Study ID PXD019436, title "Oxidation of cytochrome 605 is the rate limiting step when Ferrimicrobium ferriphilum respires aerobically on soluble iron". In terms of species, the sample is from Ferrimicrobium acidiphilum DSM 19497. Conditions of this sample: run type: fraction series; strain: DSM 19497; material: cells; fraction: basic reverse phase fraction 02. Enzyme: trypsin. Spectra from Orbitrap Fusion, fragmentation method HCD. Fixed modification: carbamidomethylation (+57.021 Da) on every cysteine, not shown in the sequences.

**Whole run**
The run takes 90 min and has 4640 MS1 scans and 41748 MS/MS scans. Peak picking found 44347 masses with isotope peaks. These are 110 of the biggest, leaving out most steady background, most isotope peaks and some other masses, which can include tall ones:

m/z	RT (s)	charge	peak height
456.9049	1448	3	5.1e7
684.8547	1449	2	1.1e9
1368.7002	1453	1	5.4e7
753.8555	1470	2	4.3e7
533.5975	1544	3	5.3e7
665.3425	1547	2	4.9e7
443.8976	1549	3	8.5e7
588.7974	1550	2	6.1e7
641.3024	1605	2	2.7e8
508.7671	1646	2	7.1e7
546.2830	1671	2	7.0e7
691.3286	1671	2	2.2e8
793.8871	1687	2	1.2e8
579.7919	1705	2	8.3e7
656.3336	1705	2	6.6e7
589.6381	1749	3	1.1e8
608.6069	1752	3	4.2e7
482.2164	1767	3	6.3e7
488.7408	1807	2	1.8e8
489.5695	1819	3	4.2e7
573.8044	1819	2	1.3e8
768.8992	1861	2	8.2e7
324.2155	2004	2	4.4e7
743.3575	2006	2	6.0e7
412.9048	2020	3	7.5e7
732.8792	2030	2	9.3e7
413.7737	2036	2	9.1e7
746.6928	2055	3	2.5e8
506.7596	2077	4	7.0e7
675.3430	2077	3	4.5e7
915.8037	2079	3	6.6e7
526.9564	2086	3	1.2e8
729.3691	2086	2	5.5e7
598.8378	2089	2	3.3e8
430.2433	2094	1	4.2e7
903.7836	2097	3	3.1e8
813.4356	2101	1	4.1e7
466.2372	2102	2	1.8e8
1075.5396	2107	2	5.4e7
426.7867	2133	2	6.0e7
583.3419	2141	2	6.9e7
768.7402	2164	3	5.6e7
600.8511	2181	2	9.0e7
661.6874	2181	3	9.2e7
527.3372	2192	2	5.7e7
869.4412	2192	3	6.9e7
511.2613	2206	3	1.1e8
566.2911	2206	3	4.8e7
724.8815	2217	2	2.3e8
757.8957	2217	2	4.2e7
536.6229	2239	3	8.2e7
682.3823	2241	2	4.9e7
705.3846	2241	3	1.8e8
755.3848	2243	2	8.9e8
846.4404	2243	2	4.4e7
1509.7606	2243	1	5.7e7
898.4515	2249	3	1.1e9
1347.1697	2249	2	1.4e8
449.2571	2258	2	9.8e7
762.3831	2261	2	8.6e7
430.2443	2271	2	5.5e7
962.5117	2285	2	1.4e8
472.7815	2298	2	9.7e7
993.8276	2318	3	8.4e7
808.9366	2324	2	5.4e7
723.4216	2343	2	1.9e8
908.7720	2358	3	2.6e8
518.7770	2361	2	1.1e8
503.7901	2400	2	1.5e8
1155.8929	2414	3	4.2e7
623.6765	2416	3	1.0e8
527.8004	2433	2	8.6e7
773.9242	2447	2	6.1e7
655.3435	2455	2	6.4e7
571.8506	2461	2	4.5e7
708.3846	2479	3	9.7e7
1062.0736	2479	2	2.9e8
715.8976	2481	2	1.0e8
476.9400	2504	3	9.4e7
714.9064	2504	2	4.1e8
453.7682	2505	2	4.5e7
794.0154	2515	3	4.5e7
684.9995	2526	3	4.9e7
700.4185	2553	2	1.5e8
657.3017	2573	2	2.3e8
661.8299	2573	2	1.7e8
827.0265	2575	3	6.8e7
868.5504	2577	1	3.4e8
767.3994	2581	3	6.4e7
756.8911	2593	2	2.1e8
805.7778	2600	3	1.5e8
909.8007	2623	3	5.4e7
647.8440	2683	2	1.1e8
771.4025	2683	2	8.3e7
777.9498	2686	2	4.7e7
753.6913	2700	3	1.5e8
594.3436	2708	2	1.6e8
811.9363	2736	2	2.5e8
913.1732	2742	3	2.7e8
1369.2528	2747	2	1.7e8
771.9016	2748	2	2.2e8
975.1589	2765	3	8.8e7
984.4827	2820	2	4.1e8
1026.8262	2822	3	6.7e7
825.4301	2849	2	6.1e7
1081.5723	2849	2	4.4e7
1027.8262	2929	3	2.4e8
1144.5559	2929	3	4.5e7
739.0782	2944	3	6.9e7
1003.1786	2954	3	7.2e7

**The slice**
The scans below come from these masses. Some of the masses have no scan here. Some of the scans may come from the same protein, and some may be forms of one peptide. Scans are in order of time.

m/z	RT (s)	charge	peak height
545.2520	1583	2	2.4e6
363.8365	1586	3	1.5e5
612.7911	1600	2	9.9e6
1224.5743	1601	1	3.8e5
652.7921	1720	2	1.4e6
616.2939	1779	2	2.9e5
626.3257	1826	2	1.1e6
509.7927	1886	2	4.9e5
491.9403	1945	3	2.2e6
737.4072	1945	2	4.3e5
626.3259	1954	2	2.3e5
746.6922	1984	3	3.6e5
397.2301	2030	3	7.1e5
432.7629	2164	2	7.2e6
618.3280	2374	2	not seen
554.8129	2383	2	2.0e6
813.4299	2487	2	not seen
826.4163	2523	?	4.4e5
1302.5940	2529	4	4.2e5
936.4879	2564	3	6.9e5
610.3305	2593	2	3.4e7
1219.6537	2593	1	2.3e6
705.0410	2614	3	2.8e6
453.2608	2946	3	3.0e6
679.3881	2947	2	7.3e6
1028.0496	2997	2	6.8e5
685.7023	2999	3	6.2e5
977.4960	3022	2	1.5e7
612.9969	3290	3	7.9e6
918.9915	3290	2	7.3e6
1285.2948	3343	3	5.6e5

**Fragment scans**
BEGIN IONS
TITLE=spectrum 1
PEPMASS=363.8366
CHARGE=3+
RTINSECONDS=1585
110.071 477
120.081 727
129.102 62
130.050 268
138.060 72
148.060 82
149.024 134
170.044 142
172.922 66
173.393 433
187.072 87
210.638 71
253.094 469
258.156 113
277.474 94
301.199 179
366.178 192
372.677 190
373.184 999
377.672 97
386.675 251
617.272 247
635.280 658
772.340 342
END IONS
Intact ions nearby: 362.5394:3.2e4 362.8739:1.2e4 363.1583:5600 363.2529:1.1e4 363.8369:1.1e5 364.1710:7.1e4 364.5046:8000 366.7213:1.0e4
Top hit: RTDFDHIGE [99%]
Protein: SCP-2 sterol transfer family protein (FEAC_01520, A0A0D8FY64)
Explained peaks: 110.071: Imm-H | 120.081: Imm-F | 130.050: y(1)-18 | 148.060: y(1) | 187.072: y(2)-18 | 253.094: int DH | 258.156: b(2) | 366.178: int DHI | 373.184: b(3) | 377.672: b(6)-18(2+) | 386.675: b(6)(2+) | 617.272: b(5)-18 | 635.280: b(5) | 772.340: b(6)

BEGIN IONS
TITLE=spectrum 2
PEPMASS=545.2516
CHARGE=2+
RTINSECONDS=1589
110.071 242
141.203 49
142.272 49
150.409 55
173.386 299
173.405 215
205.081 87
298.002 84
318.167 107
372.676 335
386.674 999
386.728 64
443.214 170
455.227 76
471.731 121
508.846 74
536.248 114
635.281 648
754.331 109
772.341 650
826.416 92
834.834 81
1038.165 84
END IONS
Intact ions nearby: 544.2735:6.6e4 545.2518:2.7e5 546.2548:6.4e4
The same neutral mass as scan 1, at another charge and at about the same time. Recurring here: that scan's b(5), b(6) and b(6)(2+).
Top hit: RTDFDHIGE [99%]
Protein: SCP-2 sterol transfer family protein (FEAC_01520, A0A0D8FY64)
Explained peaks: 110.071: Imm-H | 205.081: y(2) | 318.167: y(3) | 386.674: b(6)(2+) | 443.214: b(7)(2+) | 455.227: y(4) | 471.731: b(8)(2+) | 536.248: p-18(2+) | 635.281: b(5) | 754.331: b(6)-18 | 772.341: b(6)

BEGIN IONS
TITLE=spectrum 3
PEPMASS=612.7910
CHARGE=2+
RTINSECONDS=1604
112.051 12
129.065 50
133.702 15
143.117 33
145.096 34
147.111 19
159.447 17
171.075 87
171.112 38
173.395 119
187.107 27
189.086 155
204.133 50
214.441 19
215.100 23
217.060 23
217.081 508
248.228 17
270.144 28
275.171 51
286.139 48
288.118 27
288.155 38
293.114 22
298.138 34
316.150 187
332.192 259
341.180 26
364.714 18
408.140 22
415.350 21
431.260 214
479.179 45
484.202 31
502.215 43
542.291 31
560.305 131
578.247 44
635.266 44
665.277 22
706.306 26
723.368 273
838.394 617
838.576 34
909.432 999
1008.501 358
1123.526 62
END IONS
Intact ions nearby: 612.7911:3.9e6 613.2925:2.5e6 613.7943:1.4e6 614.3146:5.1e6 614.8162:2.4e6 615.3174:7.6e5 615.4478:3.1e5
Top hit: TDVADYEVGAGK [99%]
Protein: FtsX-like permease family protein (FEAC_14960, A0A0D8FUV1)
Explained peaks: 129.065: int GA | 143.117: int VA-28 | 147.111: y(1) | 171.112: int VA | 187.107: y(2)-17 | 189.086: a(2) | 204.133: y(2) | 217.081: b(2) | 275.171: y(3) | 286.139: int DVA | 288.155: a(3) | 293.114: int YE | 298.138: b(3)-18 | 316.150: b(3) | 332.192: y(4) | 408.140: int DYE | 431.260: y(5) | 479.179: int ADYE | 484.202: b(5)-18 | 502.215: b(5) | 542.291: y(6)-18 | 560.305: y(6) | 665.277: b(6) | 723.368: y(7) | 838.394: y(8) | 909.432: y(9) | 1008.501: y(10) | 1123.526: y(11)

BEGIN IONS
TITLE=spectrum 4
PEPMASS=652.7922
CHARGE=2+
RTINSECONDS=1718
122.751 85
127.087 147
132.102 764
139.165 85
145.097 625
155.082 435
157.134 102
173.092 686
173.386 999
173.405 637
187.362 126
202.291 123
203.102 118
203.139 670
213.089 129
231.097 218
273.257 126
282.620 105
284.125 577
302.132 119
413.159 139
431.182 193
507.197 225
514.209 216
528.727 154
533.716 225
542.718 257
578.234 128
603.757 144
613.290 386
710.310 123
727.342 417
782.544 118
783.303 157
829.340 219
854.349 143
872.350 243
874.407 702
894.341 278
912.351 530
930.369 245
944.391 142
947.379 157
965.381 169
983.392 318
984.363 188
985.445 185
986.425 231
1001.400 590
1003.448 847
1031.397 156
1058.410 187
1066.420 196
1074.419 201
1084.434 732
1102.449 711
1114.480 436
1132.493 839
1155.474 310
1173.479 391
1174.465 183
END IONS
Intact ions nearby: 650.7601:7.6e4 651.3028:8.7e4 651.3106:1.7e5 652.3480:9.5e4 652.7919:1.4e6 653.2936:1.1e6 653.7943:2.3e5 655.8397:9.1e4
Top hit: ATEEFNHDGTAL [99%]
Protein: LL-diaminopimelate aminotransferase (dapL, A0A0D8FVU1)
Explained peaks: 132.102: y(1) | 145.097: a(2) | 155.082: b(2)-18 | 173.092: b(2) | 203.102: int TE-28 | 203.139: y(2) | 213.089: int TE-18 | 231.097: int TE | 284.125: b(3)-18 | 302.132: b(3) | 413.159: b(4)-18 | 431.182: b(4) | 542.718: b(10)-18(2+) | 578.234: b(5) | 613.290: y(6) | 710.310: y(7)-17 | 727.342: y(7) | 829.340: b(7) | 874.407: y(8) | 944.391: b(8) | 983.392: b(9)-18 | 984.363: b(9)-17 | 985.445: y(9)-18 | 986.425: y(9)-17 | 1001.400: b(9) | 1003.448: y(9) | 1084.434: b(10)-18 | 1102.449: b(10) | 1114.480: y(10)-18 | 1132.493: y(10) | 1155.474: b(11)-18 | 1173.479: b(11)

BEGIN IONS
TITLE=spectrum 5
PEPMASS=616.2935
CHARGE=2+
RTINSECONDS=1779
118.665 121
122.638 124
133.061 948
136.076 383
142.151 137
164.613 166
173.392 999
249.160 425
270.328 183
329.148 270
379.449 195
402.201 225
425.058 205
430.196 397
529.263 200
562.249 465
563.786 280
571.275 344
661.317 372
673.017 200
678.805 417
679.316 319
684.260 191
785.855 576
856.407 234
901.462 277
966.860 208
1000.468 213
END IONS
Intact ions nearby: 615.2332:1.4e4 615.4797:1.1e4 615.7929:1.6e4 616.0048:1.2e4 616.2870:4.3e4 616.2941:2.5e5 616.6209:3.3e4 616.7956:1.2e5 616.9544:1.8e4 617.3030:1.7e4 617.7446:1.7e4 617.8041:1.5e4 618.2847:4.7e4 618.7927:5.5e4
Top hit: VNDLEVGESGVN [99%]
Protein: D-aminopeptidase (dppA, A0A0D8FT29)
Explained peaks: 133.061: y(1) | 329.148: b(3) | 562.249: y(6) | 571.275: b(5) | 661.317: y(7) | 856.407: b(8) | 1000.468: b(10)

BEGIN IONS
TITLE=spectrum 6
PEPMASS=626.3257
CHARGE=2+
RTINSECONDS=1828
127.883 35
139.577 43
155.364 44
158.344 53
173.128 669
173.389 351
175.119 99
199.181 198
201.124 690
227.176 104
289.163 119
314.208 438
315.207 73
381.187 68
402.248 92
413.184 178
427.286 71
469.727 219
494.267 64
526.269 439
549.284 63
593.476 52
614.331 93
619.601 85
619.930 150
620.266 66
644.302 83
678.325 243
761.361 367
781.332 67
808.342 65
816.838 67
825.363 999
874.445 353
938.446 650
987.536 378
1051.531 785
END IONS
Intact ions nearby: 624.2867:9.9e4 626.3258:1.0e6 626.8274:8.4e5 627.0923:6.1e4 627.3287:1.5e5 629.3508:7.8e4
Top hit: TVLIM[Oxidation]EM[Oxidation]INR [99%]
Protein: ATP synthase subunit beta (atpD1, A0A0D8FYN2)
Explained peaks: 173.128: a(2) | 175.119: y(1) | 199.181: int LI-28 | 201.124: b(2) | 227.176: int LI | 289.163: y(2) | 314.208: b(3) | 381.187: y(6)-64(2+) | 402.248: y(3) | 413.184: y(6)(2+) | 469.727: y(7)(2+) | 494.267: y(8)-64(2+) | 526.269: y(8)(2+) | 549.284: y(4) | 614.331: y(5)-64 | 678.325: y(5) | 761.361: y(6)-64 | 808.342: y(6)-17 | 825.363: y(6) | 874.445: y(7)-64 | 938.446: y(7) | 987.536: y(8)-64 | 1051.531: y(8)

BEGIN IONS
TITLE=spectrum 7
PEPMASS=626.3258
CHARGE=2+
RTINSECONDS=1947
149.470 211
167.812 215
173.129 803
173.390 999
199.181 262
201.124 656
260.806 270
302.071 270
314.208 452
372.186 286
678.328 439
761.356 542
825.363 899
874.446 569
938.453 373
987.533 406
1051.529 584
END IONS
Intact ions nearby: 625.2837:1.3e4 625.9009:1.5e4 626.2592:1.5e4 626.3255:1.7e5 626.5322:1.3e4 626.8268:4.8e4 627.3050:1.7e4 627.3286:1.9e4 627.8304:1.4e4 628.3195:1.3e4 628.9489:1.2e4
The same precursor as scan 6, but 2 min later. Recurring here: scan 6's b(2), b(3), y(5), y(6), y(7) and y(8).
Top hit: TVLIM[Oxidation]EM[Oxidation]INR [90%]
Protein: ATP synthase subunit beta (atpD1, A0A0D8FYN2)
Explained peaks: 173.129: a(2) | 201.124: b(2) | 314.208: b(3) | 678.328: y(5) | 825.363: y(6) | 874.446: y(7)-64 | 938.453: y(7) | 987.533: y(8)-64 | 1051.529: y(8)

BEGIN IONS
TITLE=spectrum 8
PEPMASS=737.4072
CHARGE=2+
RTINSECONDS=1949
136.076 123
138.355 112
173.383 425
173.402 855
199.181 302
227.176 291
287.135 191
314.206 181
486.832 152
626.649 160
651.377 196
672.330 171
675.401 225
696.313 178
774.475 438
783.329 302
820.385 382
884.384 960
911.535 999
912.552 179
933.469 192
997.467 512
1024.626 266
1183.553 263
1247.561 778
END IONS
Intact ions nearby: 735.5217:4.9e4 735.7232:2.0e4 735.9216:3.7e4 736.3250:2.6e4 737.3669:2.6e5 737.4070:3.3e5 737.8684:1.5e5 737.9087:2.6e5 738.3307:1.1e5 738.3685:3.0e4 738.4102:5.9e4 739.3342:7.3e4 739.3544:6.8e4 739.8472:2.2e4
Top hit: TANYLHVAVGSTIK [90%]
Protein: FtsX-like permease family protein (FEAC_14960, A0A0D8FUV1)
Explained peaks: 136.076: Imm-Y | 287.135: b(3) | 651.377: y(12)(2+) | 675.401: y(7) | 774.475: y(8) | 911.535: y(9) | 1024.626: y(10)

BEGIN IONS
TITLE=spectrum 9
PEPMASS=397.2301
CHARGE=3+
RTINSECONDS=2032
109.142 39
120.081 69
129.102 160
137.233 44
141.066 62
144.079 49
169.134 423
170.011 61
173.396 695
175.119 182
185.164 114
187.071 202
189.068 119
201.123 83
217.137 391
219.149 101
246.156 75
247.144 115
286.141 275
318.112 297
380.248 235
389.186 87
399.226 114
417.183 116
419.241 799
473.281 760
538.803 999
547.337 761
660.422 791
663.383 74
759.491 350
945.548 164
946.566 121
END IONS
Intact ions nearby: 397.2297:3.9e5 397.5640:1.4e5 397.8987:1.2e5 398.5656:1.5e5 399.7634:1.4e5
Top hit: IMGEVIKPFR [99%]
Protein: L-glyceraldehyde 3-phosphate reductase (gpr2, A0A0D8FTV8)
Explained peaks: 120.081: Imm-F | 175.119: y(1) | 187.071: int GE | 189.068: int MG | 217.137: a(2) | 286.141: int GEV | 318.112: int MGE | 380.248: y(6)(2+) | 399.226: int GEVI | 417.183: int MGEV | 419.241: y(3) | 473.281: y(8)(2+) | 538.803: y(9)(2+) | 547.337: y(4) | 660.422: y(5) | 759.491: y(6) | 945.548: y(8)

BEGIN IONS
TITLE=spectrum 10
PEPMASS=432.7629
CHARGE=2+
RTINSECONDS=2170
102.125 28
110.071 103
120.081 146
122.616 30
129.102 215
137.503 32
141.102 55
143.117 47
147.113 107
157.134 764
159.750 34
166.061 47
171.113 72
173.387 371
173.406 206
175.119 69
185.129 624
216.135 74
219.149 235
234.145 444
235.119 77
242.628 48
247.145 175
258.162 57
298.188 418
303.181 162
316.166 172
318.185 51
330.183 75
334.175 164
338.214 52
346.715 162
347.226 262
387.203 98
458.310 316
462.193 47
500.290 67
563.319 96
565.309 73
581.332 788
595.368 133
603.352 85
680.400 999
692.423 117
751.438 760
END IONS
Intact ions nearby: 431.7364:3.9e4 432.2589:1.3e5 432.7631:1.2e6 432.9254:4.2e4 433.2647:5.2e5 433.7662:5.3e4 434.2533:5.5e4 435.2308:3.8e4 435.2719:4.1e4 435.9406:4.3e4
Top hit: LAVFSLSK [99%]
Protein: LL-diaminopimelate aminotransferase (dapL, A0A0D8FVU1)
Explained peaks: 120.081: Imm-F | 129.102: y(1)-18 | 143.117: int AV-28 | 147.113: y(1) | 157.134: a(2) | 171.113: int AV | 185.129: b(2) | 216.135: y(2)-18 | 219.149: int VF-28 | 234.145: y(2) | 247.145: int VF | 316.166: int VFS-18 | 334.175: int VFS | 347.226: y(3) | 500.290: b(5)-18 | 563.319: y(5)-18 | 581.332: y(5) | 680.400: y(6) | 751.438: y(7)
Probable second peptide in the scan: KFVLDPHGLLR, 3+, precursor 432.26. Ions: 175.119: y(1) | 458.310: y(4) | 595.368: y(5) | 603.352: b(5) | 692.423: y(6)

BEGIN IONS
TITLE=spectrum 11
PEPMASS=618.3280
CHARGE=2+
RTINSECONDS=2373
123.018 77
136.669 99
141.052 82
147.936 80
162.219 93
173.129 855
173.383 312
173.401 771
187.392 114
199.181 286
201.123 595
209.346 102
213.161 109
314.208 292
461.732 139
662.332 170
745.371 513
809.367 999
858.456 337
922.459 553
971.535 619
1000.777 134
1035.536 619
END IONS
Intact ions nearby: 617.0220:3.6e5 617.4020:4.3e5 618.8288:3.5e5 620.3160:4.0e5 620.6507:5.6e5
Relative to scan 6, the neutral mass is about 16.00 Da lighter. The peaks in common include that scan's b(2) and b(3). Moved by the same mass, divided by the ion's charge: scan 6's y(5) to 662.332, y(6) to 809.367, y(7) to 922.459, y(7)(2+) to 461.732, y(8) to 1035.536.
Top hit: TVLIM[Oxidation]EMINR [90%]
Protein: ATP synthase subunit beta (atpD1, A0A0D8FYN2)
Explained peaks: 173.129: a(2) | 201.123: b(2) | 213.161: int VL | 314.208: b(3) | 461.732: y(7)(2+) | 662.332: y(5) | 745.371: y(6)-64 | 809.367: y(6) | 858.456: y(7)-64 | 922.459: y(7) | 971.535: y(8)-64 | 1035.536: y(8)

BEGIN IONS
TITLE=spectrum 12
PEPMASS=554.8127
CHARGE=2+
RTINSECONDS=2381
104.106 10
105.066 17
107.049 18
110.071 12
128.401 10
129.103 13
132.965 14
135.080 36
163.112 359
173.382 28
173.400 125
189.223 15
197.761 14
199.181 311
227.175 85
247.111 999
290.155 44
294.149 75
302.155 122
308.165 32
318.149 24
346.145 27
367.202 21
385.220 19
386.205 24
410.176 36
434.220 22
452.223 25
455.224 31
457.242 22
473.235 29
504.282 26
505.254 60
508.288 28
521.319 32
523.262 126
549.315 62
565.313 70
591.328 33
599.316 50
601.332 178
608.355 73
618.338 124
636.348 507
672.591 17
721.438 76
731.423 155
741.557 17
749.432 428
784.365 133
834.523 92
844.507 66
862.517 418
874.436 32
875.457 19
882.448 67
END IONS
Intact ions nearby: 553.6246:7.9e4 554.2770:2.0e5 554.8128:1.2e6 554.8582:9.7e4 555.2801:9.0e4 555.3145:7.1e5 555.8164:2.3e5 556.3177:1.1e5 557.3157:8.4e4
Top hit: LIAGGHSLLPM [95%]
Protein: Carbon monoxide dehydrogenase medium chain (cutM2, A0A0D8FV11)
Explained peaks: 110.071: Imm-H | 199.181: a(2) | 227.175: b(2) | 247.111: y(2) | 521.319: a(6) | 549.315: b(6) | 608.355: a(7) | 618.338: b(7)-18 | 636.348: b(7) | 721.438: a(8) | 731.423: b(8)-18 | 749.432: b(8) | 834.523: a(9) | 844.507: b(9)-18 | 862.517: b(9) | 882.448: y(9)

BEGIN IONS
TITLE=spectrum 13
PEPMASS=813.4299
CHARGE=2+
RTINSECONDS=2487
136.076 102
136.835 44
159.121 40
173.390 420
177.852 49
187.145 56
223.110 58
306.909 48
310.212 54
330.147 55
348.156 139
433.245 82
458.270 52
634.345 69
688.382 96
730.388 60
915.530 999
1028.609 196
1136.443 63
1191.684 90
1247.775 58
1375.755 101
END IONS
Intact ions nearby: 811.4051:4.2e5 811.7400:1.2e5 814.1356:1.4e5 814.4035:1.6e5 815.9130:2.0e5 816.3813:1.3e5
Top hit: SYPSYLPAIVSSSVR [90%]
Protein: FtsX-like permease family protein (FEAC_14960, A0A0D8FUV1)
Explained peaks: 136.076: Imm-Y | 223.110: a(2) | 330.147: b(3)-18 | 348.156: b(3) | 458.270: y(9)(2+) | 634.345: y(6) | 688.382: y(13)(2+) | 915.530: y(9) | 1028.609: y(10) | 1191.684: y(11) | 1375.755: y(13)

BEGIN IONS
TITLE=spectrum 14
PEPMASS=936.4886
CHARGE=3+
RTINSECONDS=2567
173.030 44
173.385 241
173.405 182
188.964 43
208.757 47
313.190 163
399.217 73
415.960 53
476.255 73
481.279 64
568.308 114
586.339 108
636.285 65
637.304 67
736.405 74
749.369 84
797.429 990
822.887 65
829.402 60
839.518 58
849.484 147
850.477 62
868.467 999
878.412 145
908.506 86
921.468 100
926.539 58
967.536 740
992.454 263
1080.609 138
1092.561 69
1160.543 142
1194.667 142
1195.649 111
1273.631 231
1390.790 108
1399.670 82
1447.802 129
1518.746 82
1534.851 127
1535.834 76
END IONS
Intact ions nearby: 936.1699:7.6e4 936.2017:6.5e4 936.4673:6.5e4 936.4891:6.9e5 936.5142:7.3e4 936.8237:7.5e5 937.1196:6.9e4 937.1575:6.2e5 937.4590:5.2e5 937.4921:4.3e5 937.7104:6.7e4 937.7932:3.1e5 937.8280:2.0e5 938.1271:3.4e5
Top hit: AIQYCLENPAISGPVNLVAPNPVTNR [99%]
Protein: Epimerase family protein (FEAC_27370, A0A0D8FQI9)
Explained peaks: 313.190: b(3) | 399.217: y(7)(2+) | 476.255: b(4) | 586.339: y(5) | 636.285: b(5) | 749.369: b(6) | 797.429: y(7) | 868.467: y(8) | 878.412: b(7) | 908.506: y(18)(2+) | 967.536: y(9) | 992.454: b(8) | 1080.609: y(10) | 1160.543: b(10) | 1194.667: y(11) | 1273.631: b(11) | 1390.790: y(13) | 1399.670: b(13)-18 | 1447.802: y(14) | 1534.851: y(15)

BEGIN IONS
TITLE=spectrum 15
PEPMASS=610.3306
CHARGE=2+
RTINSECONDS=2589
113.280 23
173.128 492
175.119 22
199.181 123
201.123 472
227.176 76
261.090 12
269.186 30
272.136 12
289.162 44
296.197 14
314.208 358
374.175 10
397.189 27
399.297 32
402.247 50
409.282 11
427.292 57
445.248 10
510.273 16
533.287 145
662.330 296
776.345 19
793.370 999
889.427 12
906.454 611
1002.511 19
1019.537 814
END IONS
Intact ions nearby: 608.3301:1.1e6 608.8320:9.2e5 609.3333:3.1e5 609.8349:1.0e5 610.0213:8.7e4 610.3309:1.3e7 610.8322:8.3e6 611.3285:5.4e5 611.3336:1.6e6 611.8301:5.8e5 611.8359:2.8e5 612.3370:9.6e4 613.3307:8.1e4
Compared with scan 11, this peptide measures about 15.99 Da lighter. The peaks in common include scan 11's b(2), b(3) and y(5). Shifted by that mass: that scan's y(6) to 793.370, y(7) to 906.454, y(8) to 1019.537.
Top hit: TVLIMEMINR [99%]
Protein: ATP synthase subunit beta (atpD1, A0A0D8FYN2)
Explained peaks: 173.128: a(2) | 175.119: y(1) | 199.181: int LI-28 | 201.123: b(2) | 227.176: int LI | 261.090: int ME | 272.136: y(2)-17 | 289.162: y(2) | 296.197: b(3)-18 | 314.208: b(3) | 374.175: int IME | 397.189: y(6)(2+) | 399.297: a(4) | 402.247: y(3) | 409.282: b(4)-18 | 427.292: b(4) | 510.273: y(8)(2+) | 533.287: y(4) | 662.330: y(5) | 776.345: y(6)-17 | 793.370: y(6) | 889.427: y(7)-17 | 906.454: y(7) | 1002.511: y(8)-17 | 1019.537: y(8)

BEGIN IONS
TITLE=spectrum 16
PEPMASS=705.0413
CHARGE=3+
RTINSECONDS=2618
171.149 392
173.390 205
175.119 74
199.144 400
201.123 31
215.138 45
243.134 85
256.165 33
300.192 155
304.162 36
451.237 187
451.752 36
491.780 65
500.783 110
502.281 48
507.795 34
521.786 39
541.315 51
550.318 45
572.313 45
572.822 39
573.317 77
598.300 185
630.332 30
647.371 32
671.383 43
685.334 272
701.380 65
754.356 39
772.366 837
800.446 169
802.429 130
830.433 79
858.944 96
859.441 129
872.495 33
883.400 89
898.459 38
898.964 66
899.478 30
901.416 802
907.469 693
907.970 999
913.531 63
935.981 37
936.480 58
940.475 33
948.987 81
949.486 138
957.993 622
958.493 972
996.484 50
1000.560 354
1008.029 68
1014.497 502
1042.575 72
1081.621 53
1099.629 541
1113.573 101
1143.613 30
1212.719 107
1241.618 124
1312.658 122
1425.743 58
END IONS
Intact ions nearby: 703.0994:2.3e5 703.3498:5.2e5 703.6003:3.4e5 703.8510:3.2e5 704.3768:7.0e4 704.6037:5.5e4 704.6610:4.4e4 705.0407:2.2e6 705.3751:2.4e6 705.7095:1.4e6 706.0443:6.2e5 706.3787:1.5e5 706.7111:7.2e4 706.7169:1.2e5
Top hit: VVTPGPHLAGAVLESSFFER [99%]
Protein: FtsX-like permease family protein (FEAC_14960, A0A0D8FUV1)
Explained peaks: 171.149: a(2) | 175.119: y(1) | 199.144: b(2) | 201.123: int VT | 215.138: int LE-28 | 243.134: int LE | 300.192: b(3) | 304.162: y(2) | 451.237: y(3) | 491.780: b(11)-18(2+) | 500.783: b(11)(2+) | 502.281: int PGPHL | 541.315: b(12)-18(2+) | 550.318: b(12)(2+) | 573.317: int PGPHLA | 598.300: y(4) | 671.383: b(14)(2+) | 685.334: y(5) | 754.356: y(6)-18 | 772.366: y(6) | 830.433: y(15)(2+) | 858.944: y(16)(2+) | 859.441: y(16)(2+) M+1 | 872.495: b(9) | 883.400: y(7)-18 | 898.459: y(17)-18(2+) | 898.964: y(17)-17(2+) | 901.416: y(7) | 907.469: y(17)(2+) | 907.970: y(17)(2+) M+1 | 948.987: y(18)-18(2+) | 949.486: y(18)-17(2+) | 957.993: y(18)(2+) | 958.493: y(18)(2+) M+1 | 996.484: y(8)-18 | 1000.560: b(11) | 1014.497: y(8) | 1081.621: b(12)-18 | 1099.629: b(12) | 1113.573: y(9) | 1212.719: b(13) | 1241.618: y(11) | 1312.658: y(12) | 1425.743: y(13)

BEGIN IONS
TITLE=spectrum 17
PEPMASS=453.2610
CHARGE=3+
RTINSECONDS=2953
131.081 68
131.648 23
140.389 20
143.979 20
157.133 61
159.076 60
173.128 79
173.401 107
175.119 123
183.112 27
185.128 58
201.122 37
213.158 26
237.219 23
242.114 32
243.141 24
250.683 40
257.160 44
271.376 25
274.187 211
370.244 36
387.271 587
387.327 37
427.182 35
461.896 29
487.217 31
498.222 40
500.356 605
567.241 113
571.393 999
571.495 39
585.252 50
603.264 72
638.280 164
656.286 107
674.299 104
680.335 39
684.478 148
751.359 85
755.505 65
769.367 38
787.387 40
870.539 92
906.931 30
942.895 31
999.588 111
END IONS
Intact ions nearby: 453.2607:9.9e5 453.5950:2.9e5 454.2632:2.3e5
Top hit: ASTVEDALALLVR [99%]
Protein: Carbon monoxide dehydrogenase medium chain (cutM2, A0A0D8FV11)
Explained peaks: 131.081: a(2) | 157.133: int AL-28 | 159.076: b(2) | 173.128: int TV-28 | 175.119: y(1) | 183.112: int TV-18 | 185.128: int AL | 201.122: int TV | 213.158: int LV | 242.114: b(3)-18 | 250.683: y(4)(2+) | 257.160: y(2)-17 | 274.187: y(2) | 370.244: y(3)-17 | 387.271: y(3) | 500.356: y(4) | 571.393: y(5) | 585.252: b(6)-18 | 603.264: b(6) | 656.286: b(7)-18 | 674.299: b(7) | 684.478: y(6) | 755.505: y(7) | 769.367: b(8)-18 | 787.387: b(8) | 870.539: y(8) | 999.588: y(9)

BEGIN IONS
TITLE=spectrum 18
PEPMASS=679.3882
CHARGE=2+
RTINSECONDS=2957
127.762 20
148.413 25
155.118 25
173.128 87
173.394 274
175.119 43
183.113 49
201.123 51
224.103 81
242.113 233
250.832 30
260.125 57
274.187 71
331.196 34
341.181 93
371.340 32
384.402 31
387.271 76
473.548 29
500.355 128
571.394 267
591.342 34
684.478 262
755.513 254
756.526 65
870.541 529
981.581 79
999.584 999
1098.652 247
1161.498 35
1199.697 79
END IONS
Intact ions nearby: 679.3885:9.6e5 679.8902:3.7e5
The same neutral mass as scan 17, at another charge and at about the same time. Recurring here: scan 17's y(2), y(3), y(4), y(5), y(6), y(7), y(8) and y(9).
Top hit: ASTVEDALALLVR [99%]
Protein: Carbon monoxide dehydrogenase medium chain (cutM2, A0A0D8FV11)
Explained peaks: 173.128: int TV-28 | 175.119: y(1) | 183.113: int TV-18 | 201.123: int TV | 242.113: b(3)-18 | 260.125: b(3) | 274.187: y(2) | 341.181: b(4)-18 | 387.271: y(3) | 500.355: y(4) | 571.394: y(5) | 591.342: y(11)-18(2+) | 684.478: y(6) | 755.513: y(7) | 870.541: y(8) | 981.581: y(9)-18 | 999.584: y(9) | 1098.652: y(10) | 1199.697: y(11)

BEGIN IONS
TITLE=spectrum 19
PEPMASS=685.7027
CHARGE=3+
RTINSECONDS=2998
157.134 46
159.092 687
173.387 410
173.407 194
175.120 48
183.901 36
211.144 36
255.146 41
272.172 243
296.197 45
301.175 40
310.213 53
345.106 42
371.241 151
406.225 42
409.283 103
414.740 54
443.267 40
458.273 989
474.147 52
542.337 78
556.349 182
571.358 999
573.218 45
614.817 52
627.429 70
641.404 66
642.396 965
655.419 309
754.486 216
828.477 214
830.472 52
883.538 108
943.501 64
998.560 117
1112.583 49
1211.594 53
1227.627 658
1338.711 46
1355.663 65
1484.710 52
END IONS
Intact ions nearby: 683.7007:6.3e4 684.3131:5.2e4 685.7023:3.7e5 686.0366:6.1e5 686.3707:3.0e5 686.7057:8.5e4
Top hit: LPVVFVVEDNDWAISVPR [99%]
Protein: Acetoin:2,6-dichlorophenolindophenol oxidoreductase subunit alpha (acoA1, A0A0D8FWC0)
Explained peaks: 159.092: Imm-W | 175.120: y(1) | 211.144: b(2) | 255.146: y(2)-17 | 272.172: y(2) | 296.197: int PVV | 310.213: b(3) | 345.106: int DND | 371.241: y(3) | 406.225: y(7)-17(2+) | 409.283: b(4) | 414.740: y(7)(2+) | 443.267: int PVVF | 458.273: y(4) | 474.147: int EDND | 542.337: int PVVFV | 556.349: b(5) | 571.358: y(5) | 627.429: a(6) | 641.404: int PVVFVV | 642.396: y(6) | 655.419: b(6) | 754.486: b(7) | 828.477: y(7) | 883.538: b(8) | 943.501: y(8) | 998.560: b(9) | 1112.583: b(10) | 1227.627: b(11)

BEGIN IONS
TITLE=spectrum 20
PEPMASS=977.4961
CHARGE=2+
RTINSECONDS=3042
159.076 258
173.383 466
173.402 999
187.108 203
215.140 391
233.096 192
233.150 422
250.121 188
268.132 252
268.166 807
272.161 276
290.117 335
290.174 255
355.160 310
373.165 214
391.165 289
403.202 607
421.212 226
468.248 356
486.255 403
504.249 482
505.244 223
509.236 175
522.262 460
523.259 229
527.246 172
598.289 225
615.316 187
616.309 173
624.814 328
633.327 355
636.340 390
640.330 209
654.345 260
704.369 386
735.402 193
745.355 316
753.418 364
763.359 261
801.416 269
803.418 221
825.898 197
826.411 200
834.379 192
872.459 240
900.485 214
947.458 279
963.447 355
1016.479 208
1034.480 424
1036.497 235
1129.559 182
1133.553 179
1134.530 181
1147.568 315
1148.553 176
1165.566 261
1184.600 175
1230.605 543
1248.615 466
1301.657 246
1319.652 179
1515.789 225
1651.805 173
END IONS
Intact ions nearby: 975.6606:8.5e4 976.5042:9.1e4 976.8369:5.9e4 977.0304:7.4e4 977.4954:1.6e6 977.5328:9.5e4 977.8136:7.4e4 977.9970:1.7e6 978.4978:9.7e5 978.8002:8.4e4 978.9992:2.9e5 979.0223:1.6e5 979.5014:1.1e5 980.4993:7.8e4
Top hit: no peptide assigned

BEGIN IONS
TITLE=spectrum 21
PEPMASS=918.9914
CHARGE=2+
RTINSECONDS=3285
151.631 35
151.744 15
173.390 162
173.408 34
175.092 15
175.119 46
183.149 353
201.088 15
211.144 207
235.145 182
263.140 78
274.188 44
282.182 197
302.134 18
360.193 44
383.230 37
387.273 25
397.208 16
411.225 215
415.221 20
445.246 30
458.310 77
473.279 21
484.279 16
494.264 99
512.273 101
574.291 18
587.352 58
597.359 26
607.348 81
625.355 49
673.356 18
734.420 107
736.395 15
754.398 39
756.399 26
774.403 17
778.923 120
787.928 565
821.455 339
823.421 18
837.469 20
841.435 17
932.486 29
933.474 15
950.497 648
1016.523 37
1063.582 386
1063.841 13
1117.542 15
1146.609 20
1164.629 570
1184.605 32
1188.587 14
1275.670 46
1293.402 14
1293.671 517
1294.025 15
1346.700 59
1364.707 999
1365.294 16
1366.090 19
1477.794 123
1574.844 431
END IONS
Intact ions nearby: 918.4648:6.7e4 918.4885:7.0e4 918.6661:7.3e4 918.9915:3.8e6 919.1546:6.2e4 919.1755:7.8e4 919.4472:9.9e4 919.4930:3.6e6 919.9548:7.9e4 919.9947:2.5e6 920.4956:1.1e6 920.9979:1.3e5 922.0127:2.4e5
Top hit: YVPIAETIESFEAIVR [99%]
Protein: ATP synthase subunit beta (atpD1, A0A0D8FYN2)
Explained peaks: 175.119: y(1) | 183.149: int PI-28 | 201.088: int AE | 211.144: int PI | 235.145: a(2) | 263.140: b(2) | 274.188: y(2) | 282.182: int PIA | 302.134: int AET | 360.193: b(3) | 387.273: y(3) | 411.225: int PIAE | 415.221: int IAET | 458.310: y(4) | 473.279: b(4) | 512.273: int PIAET | 587.352: y(5) | 625.355: int PIAETI | 673.356: b(6) | 734.420: y(6) | 756.399: b(7)-18 | 774.403: b(7) | 778.923: y(14)-18(2+) | 787.928: y(14)(2+) | 821.455: y(7) | 837.469: y(15)(2+) | 932.486: y(8)-18 | 933.474: y(8)-17 | 950.497: y(8) | 1016.523: b(9) | 1063.582: y(9) | 1146.609: y(10)-18 | 1164.629: y(10) | 1275.670: y(11)-18 | 1293.671: y(11) | 1346.700: y(12)-18 | 1364.707: y(12) | 1477.794: y(13) | 1574.844: y(14)

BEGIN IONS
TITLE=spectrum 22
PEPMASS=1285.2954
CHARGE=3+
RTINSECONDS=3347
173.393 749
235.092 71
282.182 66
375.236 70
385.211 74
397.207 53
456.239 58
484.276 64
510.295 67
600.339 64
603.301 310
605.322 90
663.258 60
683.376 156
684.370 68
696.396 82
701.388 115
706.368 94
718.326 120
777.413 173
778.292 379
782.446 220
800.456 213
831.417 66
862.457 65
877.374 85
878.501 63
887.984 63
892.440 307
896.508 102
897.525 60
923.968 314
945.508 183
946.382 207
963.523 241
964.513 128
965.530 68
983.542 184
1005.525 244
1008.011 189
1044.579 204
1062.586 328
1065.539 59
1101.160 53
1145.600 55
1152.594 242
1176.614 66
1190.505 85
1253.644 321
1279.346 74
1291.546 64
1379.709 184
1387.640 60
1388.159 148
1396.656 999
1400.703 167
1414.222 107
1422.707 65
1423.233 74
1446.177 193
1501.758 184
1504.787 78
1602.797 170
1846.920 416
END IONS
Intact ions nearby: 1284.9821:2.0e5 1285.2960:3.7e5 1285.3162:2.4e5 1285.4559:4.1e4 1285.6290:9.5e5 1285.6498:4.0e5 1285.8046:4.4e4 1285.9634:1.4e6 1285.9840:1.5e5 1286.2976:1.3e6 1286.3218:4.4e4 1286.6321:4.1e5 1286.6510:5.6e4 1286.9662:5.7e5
Top hit: SITSLQAVYVPADDYTDPAPFTTFTFLDATTELSR [99%]
Protein: ATP synthase subunit beta (atpD1, A0A0D8FYN2)
Explained peaks: 375.236: y(3) | 484.276: b(5)-18 | 605.322: y(5) | 683.376: b(7)-18 | 701.388: b(7) | 706.368: y(6) | 777.413: y(7) | 782.446: b(8)-18 | 800.456: b(8) | 892.440: y(8) | 923.968: y(16)(2+) | 945.508: b(9)-18 | 963.523: b(9) | 1005.525: y(9) | 1008.011: y(18)(2+) | 1044.579: b(10)-18 | 1062.586: b(10) | 1065.539: y(19)(2+) | 1152.594: y(10) | 1253.644: y(11) | 1387.640: y(25)-18(2+) | 1388.159: y(25)-17(2+) | 1396.656: y(25)(2+) | 1400.703: y(12) | 1446.177: y(26)(2+) | 1501.758: y(13) | 1602.797: y(14) | 1846.920: y(16)

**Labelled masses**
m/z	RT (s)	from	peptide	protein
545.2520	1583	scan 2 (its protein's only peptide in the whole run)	RTDFDHIGE	SCP-2 sterol transfer family protein (A0A0D8FY64) (rests on one peptide)
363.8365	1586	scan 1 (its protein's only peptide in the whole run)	RTDFDHIGE	SCP-2 sterol transfer family protein (A0A0D8FY64) (rests on one peptide)
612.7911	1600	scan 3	TDVADYEVGAGK	FtsX-like permease family protein (A0A0D8FUV1)
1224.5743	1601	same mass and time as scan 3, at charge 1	TDVADYEVGAGK	FtsX-like permease family protein (A0A0D8FUV1)
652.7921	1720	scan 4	ATEEFNHDGTAL	dapL
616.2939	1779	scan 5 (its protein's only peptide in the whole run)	VNDLEVGESGVN	dppA (rests on one peptide)
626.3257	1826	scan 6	TVLIM[Oxidation]EM[Oxidation]INR	atpD1
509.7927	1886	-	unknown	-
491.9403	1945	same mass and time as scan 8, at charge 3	TANYLHVAVGSTIK	FtsX-like permease family protein (A0A0D8FUV1)
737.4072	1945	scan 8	TANYLHVAVGSTIK	FtsX-like permease family protein (A0A0D8FUV1)
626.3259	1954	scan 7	TVLIM[Oxidation]EM[Oxidation]INR	atpD1
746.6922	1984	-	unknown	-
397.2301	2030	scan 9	IMGEVIKPFR	gpr2
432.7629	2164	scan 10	LAVFSLSK	dapL
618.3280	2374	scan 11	TVLIM[Oxidation]EMINR	atpD1
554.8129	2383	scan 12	LIAGGHSLLPM	cutM2
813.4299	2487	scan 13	SYPSYLPAIVSSSVR	FtsX-like permease family protein (A0A0D8FUV1)
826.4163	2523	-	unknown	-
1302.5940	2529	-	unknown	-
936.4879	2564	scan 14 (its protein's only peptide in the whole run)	AIQYCLENPAISGPVNLVAPNPVTNR	Epimerase family protein (A0A0D8FQI9) (rests on one peptide)
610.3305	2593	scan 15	TVLIMEMINR	atpD1
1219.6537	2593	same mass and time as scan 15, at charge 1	TVLIMEMINR	atpD1
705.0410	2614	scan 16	VVTPGPHLAGAVLESSFFER	FtsX-like permease family protein (A0A0D8FUV1)
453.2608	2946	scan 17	ASTVEDALALLVR	cutM2
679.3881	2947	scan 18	ASTVEDALALLVR	cutM2
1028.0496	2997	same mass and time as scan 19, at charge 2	LPVVFVVEDNDWAISVPR	acoA1
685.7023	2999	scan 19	LPVVFVVEDNDWAISVPR	acoA1
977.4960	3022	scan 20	unknown	-
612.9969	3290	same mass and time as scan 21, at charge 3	YVPIAETIESFEAIVR	atpD1
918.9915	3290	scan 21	YVPIAETIESFEAIVR	atpD1
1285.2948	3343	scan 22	SITSLQAVYVPADDYTDPAPFTTFTFLDATTELSR	atpD1

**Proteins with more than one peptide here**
- Scans 3, 8, 13 and 16: 4 peptides of FtsX-like permease family protein (FEAC_14960, A0A0D8FUV1). These scans cover residues 104-123, 150-163, 552-563 and 785-799 of its 1043 residues.
- Scans 4 and 10: 2 peptides of LL-diaminopimelate aminotransferase (dapL, A0A0D8FVU1). These scans cover residues 216-223 and 313-324 of its 367 residues.
- Scans 6, 7, 11, 15, 21 and 22: 3 peptides of ATP synthase subunit beta (atpD1, A0A0D8FYN2). These scans cover residues 176-185, 310-344 and 438-453 of its 482 residues.
- Scans 12, 17 and 18: 2 peptides of Carbon monoxide dehydrogenase medium chain (cutM2, A0A0D8FV11). These scans cover residues 12-24 and 31-41 of its 291 residues.